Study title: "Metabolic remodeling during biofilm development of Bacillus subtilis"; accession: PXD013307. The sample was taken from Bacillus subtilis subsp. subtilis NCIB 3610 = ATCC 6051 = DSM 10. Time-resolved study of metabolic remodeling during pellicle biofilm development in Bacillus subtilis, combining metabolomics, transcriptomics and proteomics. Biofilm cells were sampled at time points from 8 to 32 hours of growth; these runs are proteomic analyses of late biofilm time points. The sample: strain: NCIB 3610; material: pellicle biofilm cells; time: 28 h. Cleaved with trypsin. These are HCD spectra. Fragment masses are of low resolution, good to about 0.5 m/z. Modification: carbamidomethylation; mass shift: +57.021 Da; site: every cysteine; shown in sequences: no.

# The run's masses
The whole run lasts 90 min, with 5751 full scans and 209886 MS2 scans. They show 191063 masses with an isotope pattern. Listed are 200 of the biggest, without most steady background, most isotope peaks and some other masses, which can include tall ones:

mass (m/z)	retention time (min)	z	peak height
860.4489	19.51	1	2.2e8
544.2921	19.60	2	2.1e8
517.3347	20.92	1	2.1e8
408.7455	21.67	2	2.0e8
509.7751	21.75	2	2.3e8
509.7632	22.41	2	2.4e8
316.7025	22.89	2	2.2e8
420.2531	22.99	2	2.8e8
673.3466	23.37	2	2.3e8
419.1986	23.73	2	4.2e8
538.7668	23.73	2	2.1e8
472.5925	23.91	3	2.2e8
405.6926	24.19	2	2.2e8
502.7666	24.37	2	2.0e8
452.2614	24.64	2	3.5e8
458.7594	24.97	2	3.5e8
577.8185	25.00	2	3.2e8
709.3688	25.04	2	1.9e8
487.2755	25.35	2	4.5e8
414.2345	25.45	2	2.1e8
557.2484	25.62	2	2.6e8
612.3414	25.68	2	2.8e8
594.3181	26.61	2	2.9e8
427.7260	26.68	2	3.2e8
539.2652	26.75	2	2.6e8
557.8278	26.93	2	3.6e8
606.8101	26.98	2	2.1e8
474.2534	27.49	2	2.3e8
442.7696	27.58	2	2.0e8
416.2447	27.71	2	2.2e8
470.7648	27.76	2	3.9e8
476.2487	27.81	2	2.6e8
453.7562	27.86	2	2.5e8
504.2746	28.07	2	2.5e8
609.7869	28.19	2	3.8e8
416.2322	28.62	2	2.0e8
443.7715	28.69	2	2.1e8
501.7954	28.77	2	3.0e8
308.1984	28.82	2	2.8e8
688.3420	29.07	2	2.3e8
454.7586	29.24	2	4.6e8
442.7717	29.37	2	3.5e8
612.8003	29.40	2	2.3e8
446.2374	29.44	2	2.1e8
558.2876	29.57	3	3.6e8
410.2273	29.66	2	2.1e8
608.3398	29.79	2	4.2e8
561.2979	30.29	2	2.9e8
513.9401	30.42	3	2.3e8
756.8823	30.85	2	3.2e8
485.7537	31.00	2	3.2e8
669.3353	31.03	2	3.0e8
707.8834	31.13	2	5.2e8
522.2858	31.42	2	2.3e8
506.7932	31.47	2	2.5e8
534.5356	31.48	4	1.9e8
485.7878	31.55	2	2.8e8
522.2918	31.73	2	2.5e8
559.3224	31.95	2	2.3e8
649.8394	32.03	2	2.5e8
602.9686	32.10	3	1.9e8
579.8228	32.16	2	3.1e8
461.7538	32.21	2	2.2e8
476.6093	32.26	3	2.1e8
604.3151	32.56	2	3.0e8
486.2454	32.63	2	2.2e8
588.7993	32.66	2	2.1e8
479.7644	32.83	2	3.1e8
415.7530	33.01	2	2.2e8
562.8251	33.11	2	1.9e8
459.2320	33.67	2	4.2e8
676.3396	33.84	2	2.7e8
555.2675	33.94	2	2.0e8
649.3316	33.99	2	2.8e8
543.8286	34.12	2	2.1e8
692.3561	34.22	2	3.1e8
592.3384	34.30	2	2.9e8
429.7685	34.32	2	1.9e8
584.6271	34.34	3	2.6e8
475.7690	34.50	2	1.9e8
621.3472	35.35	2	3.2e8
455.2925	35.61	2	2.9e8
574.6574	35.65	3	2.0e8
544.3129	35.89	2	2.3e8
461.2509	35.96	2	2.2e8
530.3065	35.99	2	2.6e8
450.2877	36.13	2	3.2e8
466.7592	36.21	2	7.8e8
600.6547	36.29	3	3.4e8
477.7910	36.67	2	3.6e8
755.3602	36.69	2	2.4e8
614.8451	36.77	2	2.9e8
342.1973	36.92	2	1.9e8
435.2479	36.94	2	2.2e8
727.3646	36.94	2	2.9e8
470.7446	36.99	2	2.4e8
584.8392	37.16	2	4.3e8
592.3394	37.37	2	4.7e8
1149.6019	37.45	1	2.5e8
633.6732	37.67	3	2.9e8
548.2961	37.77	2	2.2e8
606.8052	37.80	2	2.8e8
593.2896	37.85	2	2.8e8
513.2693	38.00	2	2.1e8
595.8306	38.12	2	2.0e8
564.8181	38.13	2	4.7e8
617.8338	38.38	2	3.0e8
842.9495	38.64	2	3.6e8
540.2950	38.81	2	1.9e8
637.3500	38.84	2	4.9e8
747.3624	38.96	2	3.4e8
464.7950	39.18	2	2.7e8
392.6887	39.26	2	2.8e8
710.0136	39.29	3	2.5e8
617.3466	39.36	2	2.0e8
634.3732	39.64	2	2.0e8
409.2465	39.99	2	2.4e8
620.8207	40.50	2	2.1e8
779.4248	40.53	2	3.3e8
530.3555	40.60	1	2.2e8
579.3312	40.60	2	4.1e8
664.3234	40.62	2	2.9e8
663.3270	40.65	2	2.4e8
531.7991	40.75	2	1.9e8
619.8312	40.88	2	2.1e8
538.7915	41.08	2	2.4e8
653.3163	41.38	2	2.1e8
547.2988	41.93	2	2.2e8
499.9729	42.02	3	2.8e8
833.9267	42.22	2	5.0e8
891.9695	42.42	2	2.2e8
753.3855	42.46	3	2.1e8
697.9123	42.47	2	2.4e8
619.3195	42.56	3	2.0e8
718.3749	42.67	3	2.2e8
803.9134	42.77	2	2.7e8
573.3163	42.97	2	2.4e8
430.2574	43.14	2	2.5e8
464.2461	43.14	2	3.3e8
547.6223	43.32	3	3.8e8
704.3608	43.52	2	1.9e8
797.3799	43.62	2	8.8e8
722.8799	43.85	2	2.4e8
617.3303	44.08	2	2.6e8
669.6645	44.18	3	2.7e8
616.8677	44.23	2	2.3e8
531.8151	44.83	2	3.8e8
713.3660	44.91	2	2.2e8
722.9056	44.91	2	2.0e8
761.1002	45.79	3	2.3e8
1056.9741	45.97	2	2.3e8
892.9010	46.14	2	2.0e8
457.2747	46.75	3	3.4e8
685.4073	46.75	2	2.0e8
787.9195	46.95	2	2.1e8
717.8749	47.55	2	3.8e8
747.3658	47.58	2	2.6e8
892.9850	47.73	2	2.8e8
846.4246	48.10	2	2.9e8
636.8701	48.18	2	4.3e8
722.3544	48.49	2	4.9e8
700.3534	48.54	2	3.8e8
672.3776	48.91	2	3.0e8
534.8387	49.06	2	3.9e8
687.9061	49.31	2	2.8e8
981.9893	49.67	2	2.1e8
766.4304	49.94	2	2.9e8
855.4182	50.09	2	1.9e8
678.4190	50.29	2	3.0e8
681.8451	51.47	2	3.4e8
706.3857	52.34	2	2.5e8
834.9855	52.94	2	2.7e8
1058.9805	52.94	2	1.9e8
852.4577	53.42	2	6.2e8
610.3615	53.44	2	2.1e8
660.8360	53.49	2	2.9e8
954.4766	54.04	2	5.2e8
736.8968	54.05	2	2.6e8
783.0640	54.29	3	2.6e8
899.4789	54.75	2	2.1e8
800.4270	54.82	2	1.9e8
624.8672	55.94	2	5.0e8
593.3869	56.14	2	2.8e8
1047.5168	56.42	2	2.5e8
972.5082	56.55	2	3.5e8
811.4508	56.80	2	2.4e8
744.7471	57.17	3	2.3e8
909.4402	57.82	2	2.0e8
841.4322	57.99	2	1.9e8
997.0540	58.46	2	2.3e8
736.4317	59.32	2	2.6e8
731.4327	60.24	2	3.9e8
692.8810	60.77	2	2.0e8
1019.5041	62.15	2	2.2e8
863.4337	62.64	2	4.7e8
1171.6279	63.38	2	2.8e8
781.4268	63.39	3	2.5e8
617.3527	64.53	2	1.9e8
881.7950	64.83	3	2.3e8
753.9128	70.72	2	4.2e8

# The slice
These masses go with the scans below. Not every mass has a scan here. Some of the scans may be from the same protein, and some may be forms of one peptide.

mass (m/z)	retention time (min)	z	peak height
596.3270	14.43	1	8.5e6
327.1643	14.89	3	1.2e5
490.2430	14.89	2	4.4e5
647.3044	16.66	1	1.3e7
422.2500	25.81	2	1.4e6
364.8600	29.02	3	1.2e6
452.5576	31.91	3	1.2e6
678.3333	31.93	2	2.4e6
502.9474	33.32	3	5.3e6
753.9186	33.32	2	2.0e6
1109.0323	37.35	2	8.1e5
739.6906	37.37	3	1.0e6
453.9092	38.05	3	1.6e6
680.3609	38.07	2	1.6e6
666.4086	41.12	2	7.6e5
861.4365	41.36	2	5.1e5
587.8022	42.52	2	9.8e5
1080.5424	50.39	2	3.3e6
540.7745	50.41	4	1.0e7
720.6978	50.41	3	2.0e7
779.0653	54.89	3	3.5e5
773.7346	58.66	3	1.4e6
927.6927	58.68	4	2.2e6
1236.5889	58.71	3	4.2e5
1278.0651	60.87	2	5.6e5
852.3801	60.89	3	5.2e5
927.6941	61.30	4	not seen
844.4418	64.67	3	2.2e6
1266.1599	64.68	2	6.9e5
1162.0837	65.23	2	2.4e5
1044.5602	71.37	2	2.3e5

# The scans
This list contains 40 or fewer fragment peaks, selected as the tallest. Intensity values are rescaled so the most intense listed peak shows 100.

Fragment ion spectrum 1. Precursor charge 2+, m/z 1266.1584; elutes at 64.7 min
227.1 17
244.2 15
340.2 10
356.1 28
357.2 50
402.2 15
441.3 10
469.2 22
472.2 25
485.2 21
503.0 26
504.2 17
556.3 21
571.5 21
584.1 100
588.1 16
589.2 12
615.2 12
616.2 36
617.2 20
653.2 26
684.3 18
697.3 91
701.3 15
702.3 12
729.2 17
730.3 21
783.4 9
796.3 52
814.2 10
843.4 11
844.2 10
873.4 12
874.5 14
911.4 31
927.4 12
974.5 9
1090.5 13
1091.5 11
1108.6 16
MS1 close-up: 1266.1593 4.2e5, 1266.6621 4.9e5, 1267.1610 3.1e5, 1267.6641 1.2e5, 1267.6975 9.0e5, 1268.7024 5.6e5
Rank 1: LPEEFLNTYLPELVEENVQVR, high, 90%
Source protein: Isoprenyl transferase (uppS, O31751)
Assigned peaks: y3 402.2, y5 615.2, y7 873.4, b3 340.2, b4 469.2, b5 616.2, b6 729.2, b7 843.4, b8-NH3 927.4, b9-NH3 1090.5, a4 441.3, a5 588.1, a6 701.3, b9-NH3 13C 1091.5

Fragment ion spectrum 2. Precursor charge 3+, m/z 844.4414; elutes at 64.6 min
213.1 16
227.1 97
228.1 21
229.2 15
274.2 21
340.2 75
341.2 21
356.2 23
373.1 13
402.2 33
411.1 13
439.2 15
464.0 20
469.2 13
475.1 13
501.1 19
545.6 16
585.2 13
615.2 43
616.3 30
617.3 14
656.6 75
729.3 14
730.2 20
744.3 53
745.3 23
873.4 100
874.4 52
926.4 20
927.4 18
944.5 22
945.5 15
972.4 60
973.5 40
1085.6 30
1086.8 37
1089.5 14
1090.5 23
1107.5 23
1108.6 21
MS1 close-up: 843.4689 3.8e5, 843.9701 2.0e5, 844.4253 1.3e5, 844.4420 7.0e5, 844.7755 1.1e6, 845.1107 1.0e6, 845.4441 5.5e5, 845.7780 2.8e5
Same neutral mass as scan 1, at another charge and at about the same time. The peaks in common include that scan's b3, b4, b6, y3, y5 and y7.
Rank 1: LPEEFLNTYLPELVEENVQVR, very high, 99%
Source protein: Isoprenyl transferase (uppS, O31751)
Assigned peaks: y2 274.2, y3 402.2, y4 501.1, y5 615.2, y6 744.3, y6^2+ 373.1, y7 873.4, y8 972.4, y9 1085.6, y11^2+ 656.6, b3 340.2, b4 469.2, b6 729.3, b8 944.5, b9 1107.5, b8-H2O 926.4, b9-H2O 1089.5, b9-NH3 1090.5, y6 13C 745.3, y7 13C 874.4, b8 13C 945.5, y8 13C 973.5

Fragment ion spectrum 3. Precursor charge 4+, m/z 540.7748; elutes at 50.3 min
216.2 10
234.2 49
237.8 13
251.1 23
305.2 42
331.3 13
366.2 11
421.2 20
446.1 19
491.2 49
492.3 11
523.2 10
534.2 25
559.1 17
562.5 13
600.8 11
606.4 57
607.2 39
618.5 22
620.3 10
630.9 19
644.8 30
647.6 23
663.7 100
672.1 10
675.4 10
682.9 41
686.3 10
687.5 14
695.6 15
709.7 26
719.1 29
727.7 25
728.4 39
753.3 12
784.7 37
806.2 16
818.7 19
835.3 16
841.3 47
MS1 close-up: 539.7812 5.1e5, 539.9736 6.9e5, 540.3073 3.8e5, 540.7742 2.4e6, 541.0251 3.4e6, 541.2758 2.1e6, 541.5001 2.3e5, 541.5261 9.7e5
Rank 1: NDLHLLESDRTLFDWASK, very high, 99%
Source protein: Putative NAD(P)H nitroreductase YfkO (yfkO, O34475)
Assigned peaks: y2 234.2, y3 305.2, y4 491.2, y5 606.4, y6 753.3, y9^2+ 562.5, y11^2+ 663.7, y13^2+ 784.7, y14^2+ 841.3, y17^3+ 682.9, y2-H2O 216.2, b7 or b14^2+ 835.3, y4 13C 492.3

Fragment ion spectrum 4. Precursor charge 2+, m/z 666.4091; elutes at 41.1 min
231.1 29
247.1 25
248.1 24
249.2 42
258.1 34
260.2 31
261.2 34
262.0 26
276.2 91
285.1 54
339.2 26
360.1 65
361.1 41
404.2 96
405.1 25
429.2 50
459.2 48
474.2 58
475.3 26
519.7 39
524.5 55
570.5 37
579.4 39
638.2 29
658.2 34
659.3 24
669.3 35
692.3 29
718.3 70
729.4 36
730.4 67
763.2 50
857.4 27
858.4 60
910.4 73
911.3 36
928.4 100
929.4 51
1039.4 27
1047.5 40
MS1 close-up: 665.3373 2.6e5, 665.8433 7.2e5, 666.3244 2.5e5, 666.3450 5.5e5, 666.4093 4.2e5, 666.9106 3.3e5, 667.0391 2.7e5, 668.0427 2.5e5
Rank 1: FKQPIPYVVIK, high, 90%
Source protein: Protein YmaB (ymaB, P50619)
Assigned peaks: y2 260.2, y6 718.3, y8 928.4, b2 276.2, b3 404.2, y9-NH3 1039.4, b2-H2O 258.1, b7-NH3 857.4, precursor-NH3^2+ 658.2, b3 13C 405.1, y8 13C 929.4

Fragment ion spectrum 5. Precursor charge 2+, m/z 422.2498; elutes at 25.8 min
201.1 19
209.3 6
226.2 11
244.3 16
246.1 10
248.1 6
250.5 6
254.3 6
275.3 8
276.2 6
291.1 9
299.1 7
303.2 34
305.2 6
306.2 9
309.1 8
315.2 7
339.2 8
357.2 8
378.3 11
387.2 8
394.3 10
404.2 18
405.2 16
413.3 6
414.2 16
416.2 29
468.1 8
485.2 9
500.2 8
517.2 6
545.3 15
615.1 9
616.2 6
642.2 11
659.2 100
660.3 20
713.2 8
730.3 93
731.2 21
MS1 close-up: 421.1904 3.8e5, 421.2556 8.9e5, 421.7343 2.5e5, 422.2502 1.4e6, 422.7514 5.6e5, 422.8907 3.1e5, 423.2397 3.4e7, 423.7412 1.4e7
Rank 1: LANELGVK, very high, 99%
Source protein: Isoprenyl transferase (uppS, O31751)
Assigned peaks: y2 246.1, y3 303.2, y4 416.2, y5 545.3, y6 659.2, y7 730.3, b3 299.1, precursor-H2O^2+ 413.3, y6 13C 660.3, y7 13C 731.2

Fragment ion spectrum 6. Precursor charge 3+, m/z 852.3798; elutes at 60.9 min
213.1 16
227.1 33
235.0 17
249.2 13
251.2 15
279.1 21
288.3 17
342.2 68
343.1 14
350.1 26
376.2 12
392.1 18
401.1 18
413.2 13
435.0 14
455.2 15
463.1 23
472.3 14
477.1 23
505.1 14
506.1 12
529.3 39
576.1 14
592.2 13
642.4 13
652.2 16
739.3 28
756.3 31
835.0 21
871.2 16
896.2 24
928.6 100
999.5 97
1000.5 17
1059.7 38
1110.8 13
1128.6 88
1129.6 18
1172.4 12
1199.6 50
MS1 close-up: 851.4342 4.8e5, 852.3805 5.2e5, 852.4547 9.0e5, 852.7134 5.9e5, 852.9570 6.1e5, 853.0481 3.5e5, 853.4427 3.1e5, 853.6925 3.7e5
Rank 1: INDFEFYPDIEIYDEFENDK, high, 90%
Source protein: Immunity protein YxxD (yxxD, P40737)
Assigned peaks: y3 376.2, y4 505.1, y5 652.2, y7 896.2, y9 1172.4, y10-H2O^2+ 642.4, y12-H2O^2+ 756.3, b4-H2O 472.3

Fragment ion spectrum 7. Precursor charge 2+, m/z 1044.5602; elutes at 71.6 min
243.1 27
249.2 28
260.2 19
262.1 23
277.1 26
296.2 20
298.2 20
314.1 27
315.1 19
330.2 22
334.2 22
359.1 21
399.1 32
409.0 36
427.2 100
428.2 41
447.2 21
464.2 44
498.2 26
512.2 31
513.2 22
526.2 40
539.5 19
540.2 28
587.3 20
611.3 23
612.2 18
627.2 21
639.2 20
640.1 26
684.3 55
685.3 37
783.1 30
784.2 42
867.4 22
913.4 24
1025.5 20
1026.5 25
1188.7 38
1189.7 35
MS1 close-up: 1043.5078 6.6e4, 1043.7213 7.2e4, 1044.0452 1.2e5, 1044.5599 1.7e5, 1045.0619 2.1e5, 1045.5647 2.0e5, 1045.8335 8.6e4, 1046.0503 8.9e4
Rank 1: LPSELVNFYLEVGYGFIK, very high, 99%
Source protein: Immunity protein YxxD (yxxD, P40737)
Assigned peaks: y2 260.2, y4 464.2, y5 627.2, y6 684.3, y9 1025.5, y10 1188.7, b3 298.2, b4 427.2, b5 540.2, b6 639.2, y2-NH3 243.1, y4-NH3 447.2, a4 399.1, a6 611.3, y10 13C 1189.7

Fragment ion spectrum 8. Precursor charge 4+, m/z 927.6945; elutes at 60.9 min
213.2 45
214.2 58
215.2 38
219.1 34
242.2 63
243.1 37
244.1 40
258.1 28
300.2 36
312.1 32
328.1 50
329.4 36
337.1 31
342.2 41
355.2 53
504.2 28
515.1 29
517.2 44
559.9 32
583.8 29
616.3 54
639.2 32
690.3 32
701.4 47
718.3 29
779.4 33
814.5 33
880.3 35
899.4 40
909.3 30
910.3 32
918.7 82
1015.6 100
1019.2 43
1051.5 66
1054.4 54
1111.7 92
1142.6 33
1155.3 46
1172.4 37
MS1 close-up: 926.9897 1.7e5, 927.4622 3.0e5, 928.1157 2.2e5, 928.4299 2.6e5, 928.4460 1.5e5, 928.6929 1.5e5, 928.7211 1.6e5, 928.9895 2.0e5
Rank 1: QTYIALGNMMTAAAQIGVDSCPIEGFQYDHIHR, low, 60%
Source protein: Putative NAD(P)H nitroreductase YfkO (yfkO, O34475), if the peptide is right
Assigned peaks: y2 312.1, y9 1172.4, y17^2+ 1015.6, b6 690.3, b20^2+ 1019.2

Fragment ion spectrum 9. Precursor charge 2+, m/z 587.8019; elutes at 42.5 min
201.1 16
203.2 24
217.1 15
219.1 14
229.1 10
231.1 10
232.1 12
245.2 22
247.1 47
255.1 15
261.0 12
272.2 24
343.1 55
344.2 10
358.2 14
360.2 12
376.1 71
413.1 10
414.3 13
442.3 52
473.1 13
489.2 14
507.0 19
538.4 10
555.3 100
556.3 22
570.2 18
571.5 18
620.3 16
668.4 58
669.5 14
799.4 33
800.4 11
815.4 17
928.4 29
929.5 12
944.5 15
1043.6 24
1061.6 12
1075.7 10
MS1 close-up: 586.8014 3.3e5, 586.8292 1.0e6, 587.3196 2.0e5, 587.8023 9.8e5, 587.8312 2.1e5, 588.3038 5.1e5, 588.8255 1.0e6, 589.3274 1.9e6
Rank 1: MDEMILVAPR, very high, 99%
Source protein: Protein YmaB (ymaB, P50619)
Assigned peaks: y2 272.2, y3 343.1, y4 442.3, y5 555.3, y6 668.4, y7 799.4, y8 928.4, y9 1043.6, b2 247.1, b3 376.1, b4 507.0, b5 620.3, y2-NH3 255.1, b2-H2O 229.1, b3-H2O 358.2, b4-H2O 489.2, a2 219.1, y5 13C 556.3, y6 13C 669.5, y7 13C 800.4, y8 13C 929.5

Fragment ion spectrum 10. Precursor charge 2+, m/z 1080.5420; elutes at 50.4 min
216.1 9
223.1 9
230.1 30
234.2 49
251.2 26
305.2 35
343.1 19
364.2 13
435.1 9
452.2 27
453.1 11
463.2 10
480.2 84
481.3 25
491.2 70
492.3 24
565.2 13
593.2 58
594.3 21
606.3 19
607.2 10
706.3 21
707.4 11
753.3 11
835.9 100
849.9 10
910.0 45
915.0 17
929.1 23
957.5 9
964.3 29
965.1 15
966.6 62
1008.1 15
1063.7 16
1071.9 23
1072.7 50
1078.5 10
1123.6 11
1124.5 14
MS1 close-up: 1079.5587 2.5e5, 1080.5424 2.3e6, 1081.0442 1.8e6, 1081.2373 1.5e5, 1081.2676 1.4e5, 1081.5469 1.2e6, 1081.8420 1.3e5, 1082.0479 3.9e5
The same neutral mass as scan 3, in a different charge state and at about the same time. Shared peaks include that scan's y2, y3, y4, y5 and y6.
Rank 1: NDLHLLESDRTLFDWASK, very high, 99%
Source protein: Putative NAD(P)H nitroreductase YfkO (yfkO, O34475)
Assigned peaks: y2 234.2, y3 305.2, y4 491.2, y5 606.3, y6 753.3, y9 1123.6, b2 230.1, b3 343.1, b4 480.2, b5 593.2, b6 706.3, b14^2+ 835.9, y2-H2O 216.1, b4-NH3 463.2, a4 452.2, a5 565.2, b4 13C 481.3, y4 13C 492.3, b5 13C 594.3, y5 13C 607.2, b6 13C 707.4

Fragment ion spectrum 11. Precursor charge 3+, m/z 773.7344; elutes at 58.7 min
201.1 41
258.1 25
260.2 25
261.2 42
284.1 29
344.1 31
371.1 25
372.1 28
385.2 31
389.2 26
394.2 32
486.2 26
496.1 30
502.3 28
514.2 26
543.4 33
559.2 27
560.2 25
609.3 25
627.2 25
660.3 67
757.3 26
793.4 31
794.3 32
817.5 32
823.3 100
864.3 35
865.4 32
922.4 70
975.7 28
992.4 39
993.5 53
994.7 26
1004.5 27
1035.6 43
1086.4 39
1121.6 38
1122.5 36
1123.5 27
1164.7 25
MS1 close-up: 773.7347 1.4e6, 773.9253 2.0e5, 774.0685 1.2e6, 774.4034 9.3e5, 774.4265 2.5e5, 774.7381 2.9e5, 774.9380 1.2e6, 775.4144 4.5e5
Rank 1: LSLGFGGHMNAIEGAASFAEVLK, high, 90%
Source protein: Protein YmaB (ymaB, P50619)
Assigned peaks: y2 260.2, y5 559.2, y7 793.4, y8 864.3, y10 992.4, y11 1121.6, b2 201.1, b4 371.1, b8^2+ 385.2, b11^2+ 543.4, y12-NH3^2+ or y12-H2O^2+ 609.3

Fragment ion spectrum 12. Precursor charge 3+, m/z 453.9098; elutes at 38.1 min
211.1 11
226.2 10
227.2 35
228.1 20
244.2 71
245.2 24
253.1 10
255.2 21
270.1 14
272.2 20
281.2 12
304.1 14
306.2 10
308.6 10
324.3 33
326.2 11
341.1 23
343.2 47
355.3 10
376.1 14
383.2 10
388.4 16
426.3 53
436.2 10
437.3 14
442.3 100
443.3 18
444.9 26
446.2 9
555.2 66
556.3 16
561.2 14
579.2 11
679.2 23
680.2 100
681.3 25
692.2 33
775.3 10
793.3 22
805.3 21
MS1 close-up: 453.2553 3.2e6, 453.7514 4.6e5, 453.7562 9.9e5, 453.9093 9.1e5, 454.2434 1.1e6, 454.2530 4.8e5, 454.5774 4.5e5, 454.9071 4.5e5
Against scan 9, the neutral mass is about 185.12 Da heavier. Recurring here: scan 9's y2, y3, y4 and y5. Shifted by that mass: scan 9's b3 to 561.2 (b5 here), b4 to 692.2 (b6 here), b5 to 805.3 (b7 here).
Rank 1: GKMDEMILVAPR, very high, 99%
Source protein: Protein YmaB (ymaB, P50619)
Assigned peaks: y2 272.2, y3 343.2, y4 442.3, y5 555.2, b5 561.2, b5^2+ 281.2, b6 692.2, b7 805.3, y2-NH3 255.2, y3-NH3 or y6-NH3^2+ 326.2, y4 13C 443.3, y5 13C 556.3

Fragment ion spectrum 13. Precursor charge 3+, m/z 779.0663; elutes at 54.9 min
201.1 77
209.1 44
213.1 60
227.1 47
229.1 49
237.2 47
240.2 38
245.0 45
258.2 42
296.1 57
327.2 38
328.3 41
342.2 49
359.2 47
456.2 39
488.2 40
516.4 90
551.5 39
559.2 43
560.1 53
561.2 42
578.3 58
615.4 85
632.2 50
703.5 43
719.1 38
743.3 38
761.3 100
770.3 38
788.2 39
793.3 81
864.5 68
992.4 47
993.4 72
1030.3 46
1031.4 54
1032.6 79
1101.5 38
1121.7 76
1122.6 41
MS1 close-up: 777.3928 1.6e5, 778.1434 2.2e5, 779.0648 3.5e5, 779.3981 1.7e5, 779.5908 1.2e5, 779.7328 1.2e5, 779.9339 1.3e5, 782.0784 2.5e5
Compared with scan 11, the neutral mass is about 16.00 Da heavier. The peaks in common include scan 11's b2, y5, y7, y8, y10 and y11. Shifted by that mass, divided by the ion's charge: scan 11's b11^2+ to 551.5.
Rank 1: LSLGFGGHM(ox)NAIEGAASFAEVLK, very high, 99%
Source protein: Protein YmaB (ymaB, P50619)
Assigned peaks: y3 359.2, y4 488.2, y5 559.2, y7 793.3, y8 864.5, y10 992.4, y11 1121.7, b2 201.1, b7 632.2, b10 1030.3, b11 1101.5, b11^2+ 551.5, y11 13C 1122.6

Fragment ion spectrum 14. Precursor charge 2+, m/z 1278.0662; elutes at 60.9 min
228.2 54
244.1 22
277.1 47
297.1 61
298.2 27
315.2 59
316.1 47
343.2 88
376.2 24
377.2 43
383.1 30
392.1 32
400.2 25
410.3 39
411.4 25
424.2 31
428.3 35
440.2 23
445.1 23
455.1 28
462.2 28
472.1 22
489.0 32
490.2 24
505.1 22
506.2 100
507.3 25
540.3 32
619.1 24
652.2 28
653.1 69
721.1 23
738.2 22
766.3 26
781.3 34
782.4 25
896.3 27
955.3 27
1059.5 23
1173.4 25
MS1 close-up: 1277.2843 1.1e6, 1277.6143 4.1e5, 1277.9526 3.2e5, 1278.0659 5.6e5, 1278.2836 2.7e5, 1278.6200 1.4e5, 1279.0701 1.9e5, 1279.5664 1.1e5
The same neutral mass as scan 6, at another charge and at about the same time. Shared peaks include scan 6's y3, y4, y5 and y7.
Rank 1: INDFEFYPDIEIYDEFENDK, very high, 99%
Source protein: Immunity protein YxxD (yxxD, P40737)
Assigned peaks: y3 376.2, y4 505.1, y5 652.2, y6 781.3, y7 896.3, y8 1059.5, b2 228.2, b3 343.2, b4 490.2, b5 619.1, b6 766.3, y2-H2O 244.1, b4-H2O 472.1, a3 315.2, a4 462.2, a6 738.2

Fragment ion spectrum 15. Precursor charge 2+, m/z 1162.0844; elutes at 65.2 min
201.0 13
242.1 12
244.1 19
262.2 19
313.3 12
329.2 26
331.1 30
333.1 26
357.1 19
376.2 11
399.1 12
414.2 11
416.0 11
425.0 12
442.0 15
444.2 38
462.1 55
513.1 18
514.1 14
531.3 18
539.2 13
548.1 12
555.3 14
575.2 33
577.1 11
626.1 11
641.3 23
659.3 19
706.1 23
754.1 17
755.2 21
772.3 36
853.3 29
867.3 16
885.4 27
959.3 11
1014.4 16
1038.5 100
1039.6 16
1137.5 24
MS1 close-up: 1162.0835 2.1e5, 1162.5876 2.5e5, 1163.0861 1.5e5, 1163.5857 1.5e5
Rank 1: SLQSDQLLEATVGQFMIEADK, very high, 99%
Source protein: Cyclic di-AMP receptor B (darB, O31698)
Assigned peaks: y2 262.2, y3 333.1, y4 462.1, y5 575.2, y6 706.1, y7 853.3, y9 1038.5, y10 1137.5, b2 201.0, b3 329.2, b4 416.0, b5 531.3, b6 659.3, b7 772.3, b8 885.4, b9 1014.4, y2-H2O 244.1, y4-H2O 444.2, b4-NH3 399.1, b5-H2O 513.1, b6-H2O 641.3, b7-NH3 755.2, b8-H2O 867.3, y9 13C 1039.6

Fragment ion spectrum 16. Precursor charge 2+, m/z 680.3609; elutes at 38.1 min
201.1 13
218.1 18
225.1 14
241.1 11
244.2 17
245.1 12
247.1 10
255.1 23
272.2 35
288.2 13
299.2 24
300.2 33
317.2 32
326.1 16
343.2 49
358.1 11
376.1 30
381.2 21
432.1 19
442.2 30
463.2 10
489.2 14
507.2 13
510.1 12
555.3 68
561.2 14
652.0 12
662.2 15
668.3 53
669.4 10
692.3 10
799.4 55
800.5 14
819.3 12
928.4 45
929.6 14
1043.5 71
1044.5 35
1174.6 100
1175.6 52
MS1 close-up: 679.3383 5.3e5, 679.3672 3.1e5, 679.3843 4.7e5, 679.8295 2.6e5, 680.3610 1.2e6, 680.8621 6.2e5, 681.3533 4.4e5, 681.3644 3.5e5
Same neutral mass as scan 12, at another charge and at about the same time. Recurring here: that scan's b5, b6, y2, y3, y4 and y5.
Rank 1: GKMDEMILVAPR, very high, 99%
Source protein: Protein YmaB (ymaB, P50619)
Assigned peaks: y2 272.2, y3 343.2, y4 442.2, y5 555.3, y6 668.3, y7 799.4, y8 928.4, y9 1043.5, y10 1174.6, y11^2+ 652.0, b3 317.2, b4 432.1, b5 561.2, b6 692.3, y2-NH3 255.1, y3-NH3 326.1, b3-H2O 299.2, y6 13C 669.4, y7 13C 800.5, y8 13C 929.6, y9 13C 1044.5, y10 13C 1175.6

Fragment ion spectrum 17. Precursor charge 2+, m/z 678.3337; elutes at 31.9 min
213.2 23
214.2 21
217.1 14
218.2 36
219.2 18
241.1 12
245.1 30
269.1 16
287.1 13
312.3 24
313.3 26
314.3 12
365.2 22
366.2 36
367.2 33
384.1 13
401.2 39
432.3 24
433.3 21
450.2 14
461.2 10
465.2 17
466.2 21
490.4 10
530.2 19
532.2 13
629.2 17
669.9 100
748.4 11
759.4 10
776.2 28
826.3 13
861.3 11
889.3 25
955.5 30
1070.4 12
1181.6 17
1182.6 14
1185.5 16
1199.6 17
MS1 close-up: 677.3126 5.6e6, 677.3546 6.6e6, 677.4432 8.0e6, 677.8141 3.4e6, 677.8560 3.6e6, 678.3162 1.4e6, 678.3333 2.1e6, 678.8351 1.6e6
Rank 1: REDEVFLYER, very high, 99%
Source protein: Protein YmaB (ymaB, P50619)
Assigned peaks: y6 826.3, y7 955.5, y8 1070.4, y9 1199.6, b3 401.2, b4 530.2, b5 629.2, b6 776.2, b7 889.3, b9 1181.6, y2-NH3 287.1, y3-NH3 450.2, b2-NH3 269.1, b3-NH3 384.1, a6 748.4, b9 13C 1182.6

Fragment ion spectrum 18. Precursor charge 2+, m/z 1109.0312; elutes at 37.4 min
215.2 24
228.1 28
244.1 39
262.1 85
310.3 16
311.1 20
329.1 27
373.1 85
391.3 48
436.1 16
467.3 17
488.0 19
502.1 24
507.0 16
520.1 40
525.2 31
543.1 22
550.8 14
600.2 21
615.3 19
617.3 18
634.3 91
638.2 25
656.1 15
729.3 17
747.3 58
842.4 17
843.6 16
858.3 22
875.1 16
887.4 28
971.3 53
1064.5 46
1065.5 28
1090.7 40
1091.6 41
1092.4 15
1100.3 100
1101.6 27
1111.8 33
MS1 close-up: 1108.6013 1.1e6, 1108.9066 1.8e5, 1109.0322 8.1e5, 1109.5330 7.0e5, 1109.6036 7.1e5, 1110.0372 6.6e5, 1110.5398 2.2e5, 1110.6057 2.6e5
Rank 1: LNTDRELEEELQINEEDK, very high, 99%
Source protein: Protein YmaB (ymaB, P50619)
Assigned peaks: y2 262.1, y3 391.3, y4 520.1, y5 634.3, y6 747.3, y14^2+ 887.4, b2 228.1, b3 329.1, b5 600.2, b6 729.3, b7 842.4, b8 971.3, y4-H2O 502.1, y5-NH3 617.3, y7-NH3 858.3, b3-H2O 311.1

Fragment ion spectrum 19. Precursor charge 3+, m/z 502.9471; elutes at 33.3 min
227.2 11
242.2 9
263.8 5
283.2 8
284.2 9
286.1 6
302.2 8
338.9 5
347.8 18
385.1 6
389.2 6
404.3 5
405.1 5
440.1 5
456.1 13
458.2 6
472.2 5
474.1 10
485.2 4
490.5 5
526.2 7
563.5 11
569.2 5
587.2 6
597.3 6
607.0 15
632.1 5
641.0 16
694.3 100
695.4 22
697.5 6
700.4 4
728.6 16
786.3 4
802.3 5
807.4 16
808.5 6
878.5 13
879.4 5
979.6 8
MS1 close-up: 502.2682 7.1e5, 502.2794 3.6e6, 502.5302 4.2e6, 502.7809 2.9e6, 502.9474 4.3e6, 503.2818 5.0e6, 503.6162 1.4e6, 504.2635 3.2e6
Rank 1: IIGDETALPAHTLR, very high, 99%
Source protein: Isoprenyl transferase (uppS, O31751)
Assigned peaks: y3 389.2, y4 526.2, y5 597.3, y6 694.3, y6^2+ 347.8, y7 807.4, y7^2+ 404.3, y8 878.5, y9 979.6, y9^2+ 490.5, y12^2+ 641.0, y13^2+ 697.5, b2 227.2, b3 284.2, b7 700.4, b9^2+ 456.1, y6 13C 695.4, y7 13C 808.5, y8 13C 879.4

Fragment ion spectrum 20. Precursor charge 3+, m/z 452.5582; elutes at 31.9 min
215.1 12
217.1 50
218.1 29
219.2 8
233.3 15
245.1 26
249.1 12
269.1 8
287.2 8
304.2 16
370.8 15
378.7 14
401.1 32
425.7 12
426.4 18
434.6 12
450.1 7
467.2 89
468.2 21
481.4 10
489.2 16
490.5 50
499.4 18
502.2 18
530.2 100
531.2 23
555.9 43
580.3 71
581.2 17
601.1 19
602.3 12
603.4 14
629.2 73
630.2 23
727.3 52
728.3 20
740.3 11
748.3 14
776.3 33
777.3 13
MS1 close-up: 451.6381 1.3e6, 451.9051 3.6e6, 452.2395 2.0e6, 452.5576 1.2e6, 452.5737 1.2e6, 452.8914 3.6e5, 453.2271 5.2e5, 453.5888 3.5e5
The same neutral mass as scan 17, at another charge and at about the same time. Recurring here: scan 17's b3, b4, b5 and b6.
Rank 1: REDEVFLYER, very high, 99%
Source protein: Protein YmaB (ymaB, P50619)
Assigned peaks: y2 304.2, y3 467.2, y4 580.3, y5 727.3, b3 401.1, b4 530.2, b5 629.2, b6 776.3, y2-NH3 287.2, y3-NH3 450.1, a4 502.2, y3 13C 468.2, b4 13C 531.2, y4 13C 581.2, b5 13C 630.2, y5 13C 728.3, b6 13C 777.3

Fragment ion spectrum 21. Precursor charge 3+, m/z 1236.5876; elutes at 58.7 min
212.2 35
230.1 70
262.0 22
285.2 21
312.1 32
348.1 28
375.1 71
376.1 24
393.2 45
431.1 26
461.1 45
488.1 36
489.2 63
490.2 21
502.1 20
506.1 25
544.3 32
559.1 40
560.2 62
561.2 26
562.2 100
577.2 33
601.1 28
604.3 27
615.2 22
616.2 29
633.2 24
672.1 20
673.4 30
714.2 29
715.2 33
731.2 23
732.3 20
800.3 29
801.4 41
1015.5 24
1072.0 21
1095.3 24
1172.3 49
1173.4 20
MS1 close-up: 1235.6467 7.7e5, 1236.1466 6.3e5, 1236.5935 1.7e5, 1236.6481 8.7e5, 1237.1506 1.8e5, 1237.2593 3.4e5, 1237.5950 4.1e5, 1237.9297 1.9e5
Rank 1: QTYIALGNMMTAAAQIGVDSCPIEGFQYDHIHR, high, 90%
Source protein: Putative NAD(P)H nitroreductase YfkO (yfkO, O34475)
Assigned peaks: y2 312.1, y4 562.2, y9 1172.3, y17^2+ 1015.5, y18^2+ 1072.0, y18^3+ 715.2, b2 230.1, b3 393.2, b4 506.1, b5 577.2, b8^2+ 431.1, y4-H2O 544.3, b3-H2O 375.1, b4-H2O 488.1, b5-NH3 560.2, b5-NH3 13C 561.2, y9 13C 1173.4

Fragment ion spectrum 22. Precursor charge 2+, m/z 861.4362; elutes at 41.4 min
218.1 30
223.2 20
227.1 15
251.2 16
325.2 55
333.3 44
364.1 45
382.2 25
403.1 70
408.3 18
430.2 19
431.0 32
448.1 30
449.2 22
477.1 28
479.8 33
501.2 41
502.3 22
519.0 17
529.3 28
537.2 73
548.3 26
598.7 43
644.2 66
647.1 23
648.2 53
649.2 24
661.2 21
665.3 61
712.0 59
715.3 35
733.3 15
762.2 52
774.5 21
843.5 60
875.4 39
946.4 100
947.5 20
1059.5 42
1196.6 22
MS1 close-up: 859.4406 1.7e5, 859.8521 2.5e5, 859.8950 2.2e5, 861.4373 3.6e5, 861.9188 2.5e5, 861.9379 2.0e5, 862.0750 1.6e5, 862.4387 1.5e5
Rank 1: GEIPEHIAIIMDGNGR, very high, 99%
Source protein: Isoprenyl transferase (uppS, O31751)
Assigned peaks: y4 403.1, y6 649.2, y7 762.2, y8 875.4, y9 946.4, y10 1059.5, y11 1196.6, y11^2+ 598.7, y13^2+ 712.0, b15^2+ 774.5, y5-NH3 501.2, y9 13C 947.5

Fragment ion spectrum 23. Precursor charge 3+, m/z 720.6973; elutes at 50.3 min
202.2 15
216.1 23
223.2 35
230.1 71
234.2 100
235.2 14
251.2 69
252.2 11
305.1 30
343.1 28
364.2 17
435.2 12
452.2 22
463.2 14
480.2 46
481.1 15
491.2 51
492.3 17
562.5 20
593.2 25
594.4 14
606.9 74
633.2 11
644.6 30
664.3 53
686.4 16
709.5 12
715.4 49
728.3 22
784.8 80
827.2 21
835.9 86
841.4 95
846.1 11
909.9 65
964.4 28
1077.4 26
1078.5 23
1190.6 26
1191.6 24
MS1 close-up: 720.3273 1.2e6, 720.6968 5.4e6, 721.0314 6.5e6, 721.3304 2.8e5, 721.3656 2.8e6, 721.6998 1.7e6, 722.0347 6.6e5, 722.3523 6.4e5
Same neutral mass as scan 3, in a different charge state and at about the same time. Shared peaks include scan 3's y2, y3, y4, y9^2+, y13^2+ and y14^2+.
Rank 1: NDLHLLESDRTLFDWASK, very high, 99%
Source protein: Putative NAD(P)H nitroreductase YfkO (yfkO, O34475)
Assigned peaks: y2 234.2, y3 305.1, y4 491.2, y9^2+ 562.5, y12^2+ 728.3, y13^2+ 784.8, y14^2+ 841.4, y15^2+ 909.9, y15^3+ 606.9, y16^3+ 644.6, b2 230.1, b3 343.1, b4 480.2, b5 593.2, b14^2+ 835.9, b16^2+ 964.4, y2-H2O 216.1, b4-NH3 463.2, a4 452.2, b4 13C 481.1, y4 13C 492.3

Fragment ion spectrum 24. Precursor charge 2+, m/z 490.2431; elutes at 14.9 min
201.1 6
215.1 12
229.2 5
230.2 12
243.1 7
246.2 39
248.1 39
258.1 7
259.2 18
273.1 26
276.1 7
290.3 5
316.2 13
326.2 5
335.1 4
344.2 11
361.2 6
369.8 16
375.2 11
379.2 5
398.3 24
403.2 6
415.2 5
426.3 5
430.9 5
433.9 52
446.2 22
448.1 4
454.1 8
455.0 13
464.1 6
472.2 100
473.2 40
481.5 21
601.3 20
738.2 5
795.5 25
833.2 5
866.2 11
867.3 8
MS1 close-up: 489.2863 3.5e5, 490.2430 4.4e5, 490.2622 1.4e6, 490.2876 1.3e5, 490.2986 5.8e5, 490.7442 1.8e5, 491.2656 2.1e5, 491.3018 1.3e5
Rank 1: IAGHHEGMK, very high, 99%
Source protein: Isoprenyl transferase (uppS, O31751)
Assigned peaks: y3 335.1, y4 464.1, y5 601.3, y6^2+ 369.8, y7 795.5, y7^2+ 398.3, y8 866.2, y8^2+ 433.9, b4 379.2, y4-H2O 446.2, b4-H2O 361.2, precursor-H2O^2+ 481.5

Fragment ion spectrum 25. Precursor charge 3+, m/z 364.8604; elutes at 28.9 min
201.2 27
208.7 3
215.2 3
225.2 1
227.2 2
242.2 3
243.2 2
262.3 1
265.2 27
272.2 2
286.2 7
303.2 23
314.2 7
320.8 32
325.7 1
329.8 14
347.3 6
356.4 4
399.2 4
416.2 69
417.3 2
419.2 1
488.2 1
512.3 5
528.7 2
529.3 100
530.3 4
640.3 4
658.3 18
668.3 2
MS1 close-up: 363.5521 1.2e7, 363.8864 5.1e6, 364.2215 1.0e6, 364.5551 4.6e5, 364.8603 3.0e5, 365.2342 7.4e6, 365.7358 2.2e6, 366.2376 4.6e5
Rank 1: unknown

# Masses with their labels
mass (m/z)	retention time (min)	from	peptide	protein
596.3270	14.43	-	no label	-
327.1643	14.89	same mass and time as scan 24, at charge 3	IAGHHEGMK	uppS
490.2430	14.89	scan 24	IAGHHEGMK	uppS
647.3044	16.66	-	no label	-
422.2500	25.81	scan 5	LANELGVK	uppS
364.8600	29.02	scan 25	no label	-
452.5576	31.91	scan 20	REDEVFLYER	ymaB
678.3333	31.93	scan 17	REDEVFLYER	ymaB
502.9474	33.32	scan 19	IIGDETALPAHTLR	uppS
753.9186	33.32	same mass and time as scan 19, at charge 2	IIGDETALPAHTLR	uppS
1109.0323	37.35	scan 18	LNTDRELEEELQINEEDK	ymaB
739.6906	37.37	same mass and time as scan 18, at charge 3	LNTDRELEEELQINEEDK	ymaB
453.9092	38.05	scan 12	GKMDEMILVAPR	ymaB
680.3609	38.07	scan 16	GKMDEMILVAPR	ymaB
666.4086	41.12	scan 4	FKQPIPYVVIK	ymaB
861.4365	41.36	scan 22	GEIPEHIAIIMDGNGR	uppS
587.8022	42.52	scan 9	MDEMILVAPR	ymaB
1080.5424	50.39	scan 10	NDLHLLESDRTLFDWASK	yfkO
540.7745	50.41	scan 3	NDLHLLESDRTLFDWASK	yfkO
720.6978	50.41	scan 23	NDLHLLESDRTLFDWASK	yfkO
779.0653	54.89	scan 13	LSLGFGGHM(ox)NAIEGAASFAEVLK	ymaB
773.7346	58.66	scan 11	LSLGFGGHMNAIEGAASFAEVLK	ymaB
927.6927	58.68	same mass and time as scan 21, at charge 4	QTYIALGNMMTAAAQIGVDSCPIEGFQYDHIHR	yfkO
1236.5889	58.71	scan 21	QTYIALGNMMTAAAQIGVDSCPIEGFQYDHIHR	yfkO
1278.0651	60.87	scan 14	INDFEFYPDIEIYDEFENDK	yxxD
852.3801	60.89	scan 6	INDFEFYPDIEIYDEFENDK	yxxD
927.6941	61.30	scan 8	QTYIALGNMMTAAAQIGVDSCPIEGFQYDHIHR (uncertain)	yfkO, if the peptide is right
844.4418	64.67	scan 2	LPEEFLNTYLPELVEENVQVR	uppS
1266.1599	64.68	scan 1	LPEEFLNTYLPELVEENVQVR	uppS
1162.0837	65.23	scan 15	SLQSDQLLEATVGQFMIEADK	darB
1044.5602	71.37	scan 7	LPSELVNFYLEVGYGFIK	yxxD

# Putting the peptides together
- Scans 1, 2, 5, 19, 22 and 24: 5 peptides of Isoprenyl transferase (uppS, O31751). These scans cover residues 29-44, 54-62, 70-77 and 102-136 of its 260 residues.
- Scans 3, 10, 21 and 23: 2 peptides of Putative NAD(P)H nitroreductase YfkO (yfkO, O34475). These scans cover residues 128-178 of its 221 residues. Scan 8 may belong here too.
- Scans 4, 9, 11, 12, 13, 16, 17, 18 and 20: 6 peptides of Protein YmaB (ymaB, P50619). These scans cover residues 2-13, 59-79 and 92-132 of its 206 residues.
- Scans 6, 7 and 14: 2 peptides of Immunity protein YxxD (yxxD, P40737). These scans cover residues 33-50 and 72-91 of its 147 residues.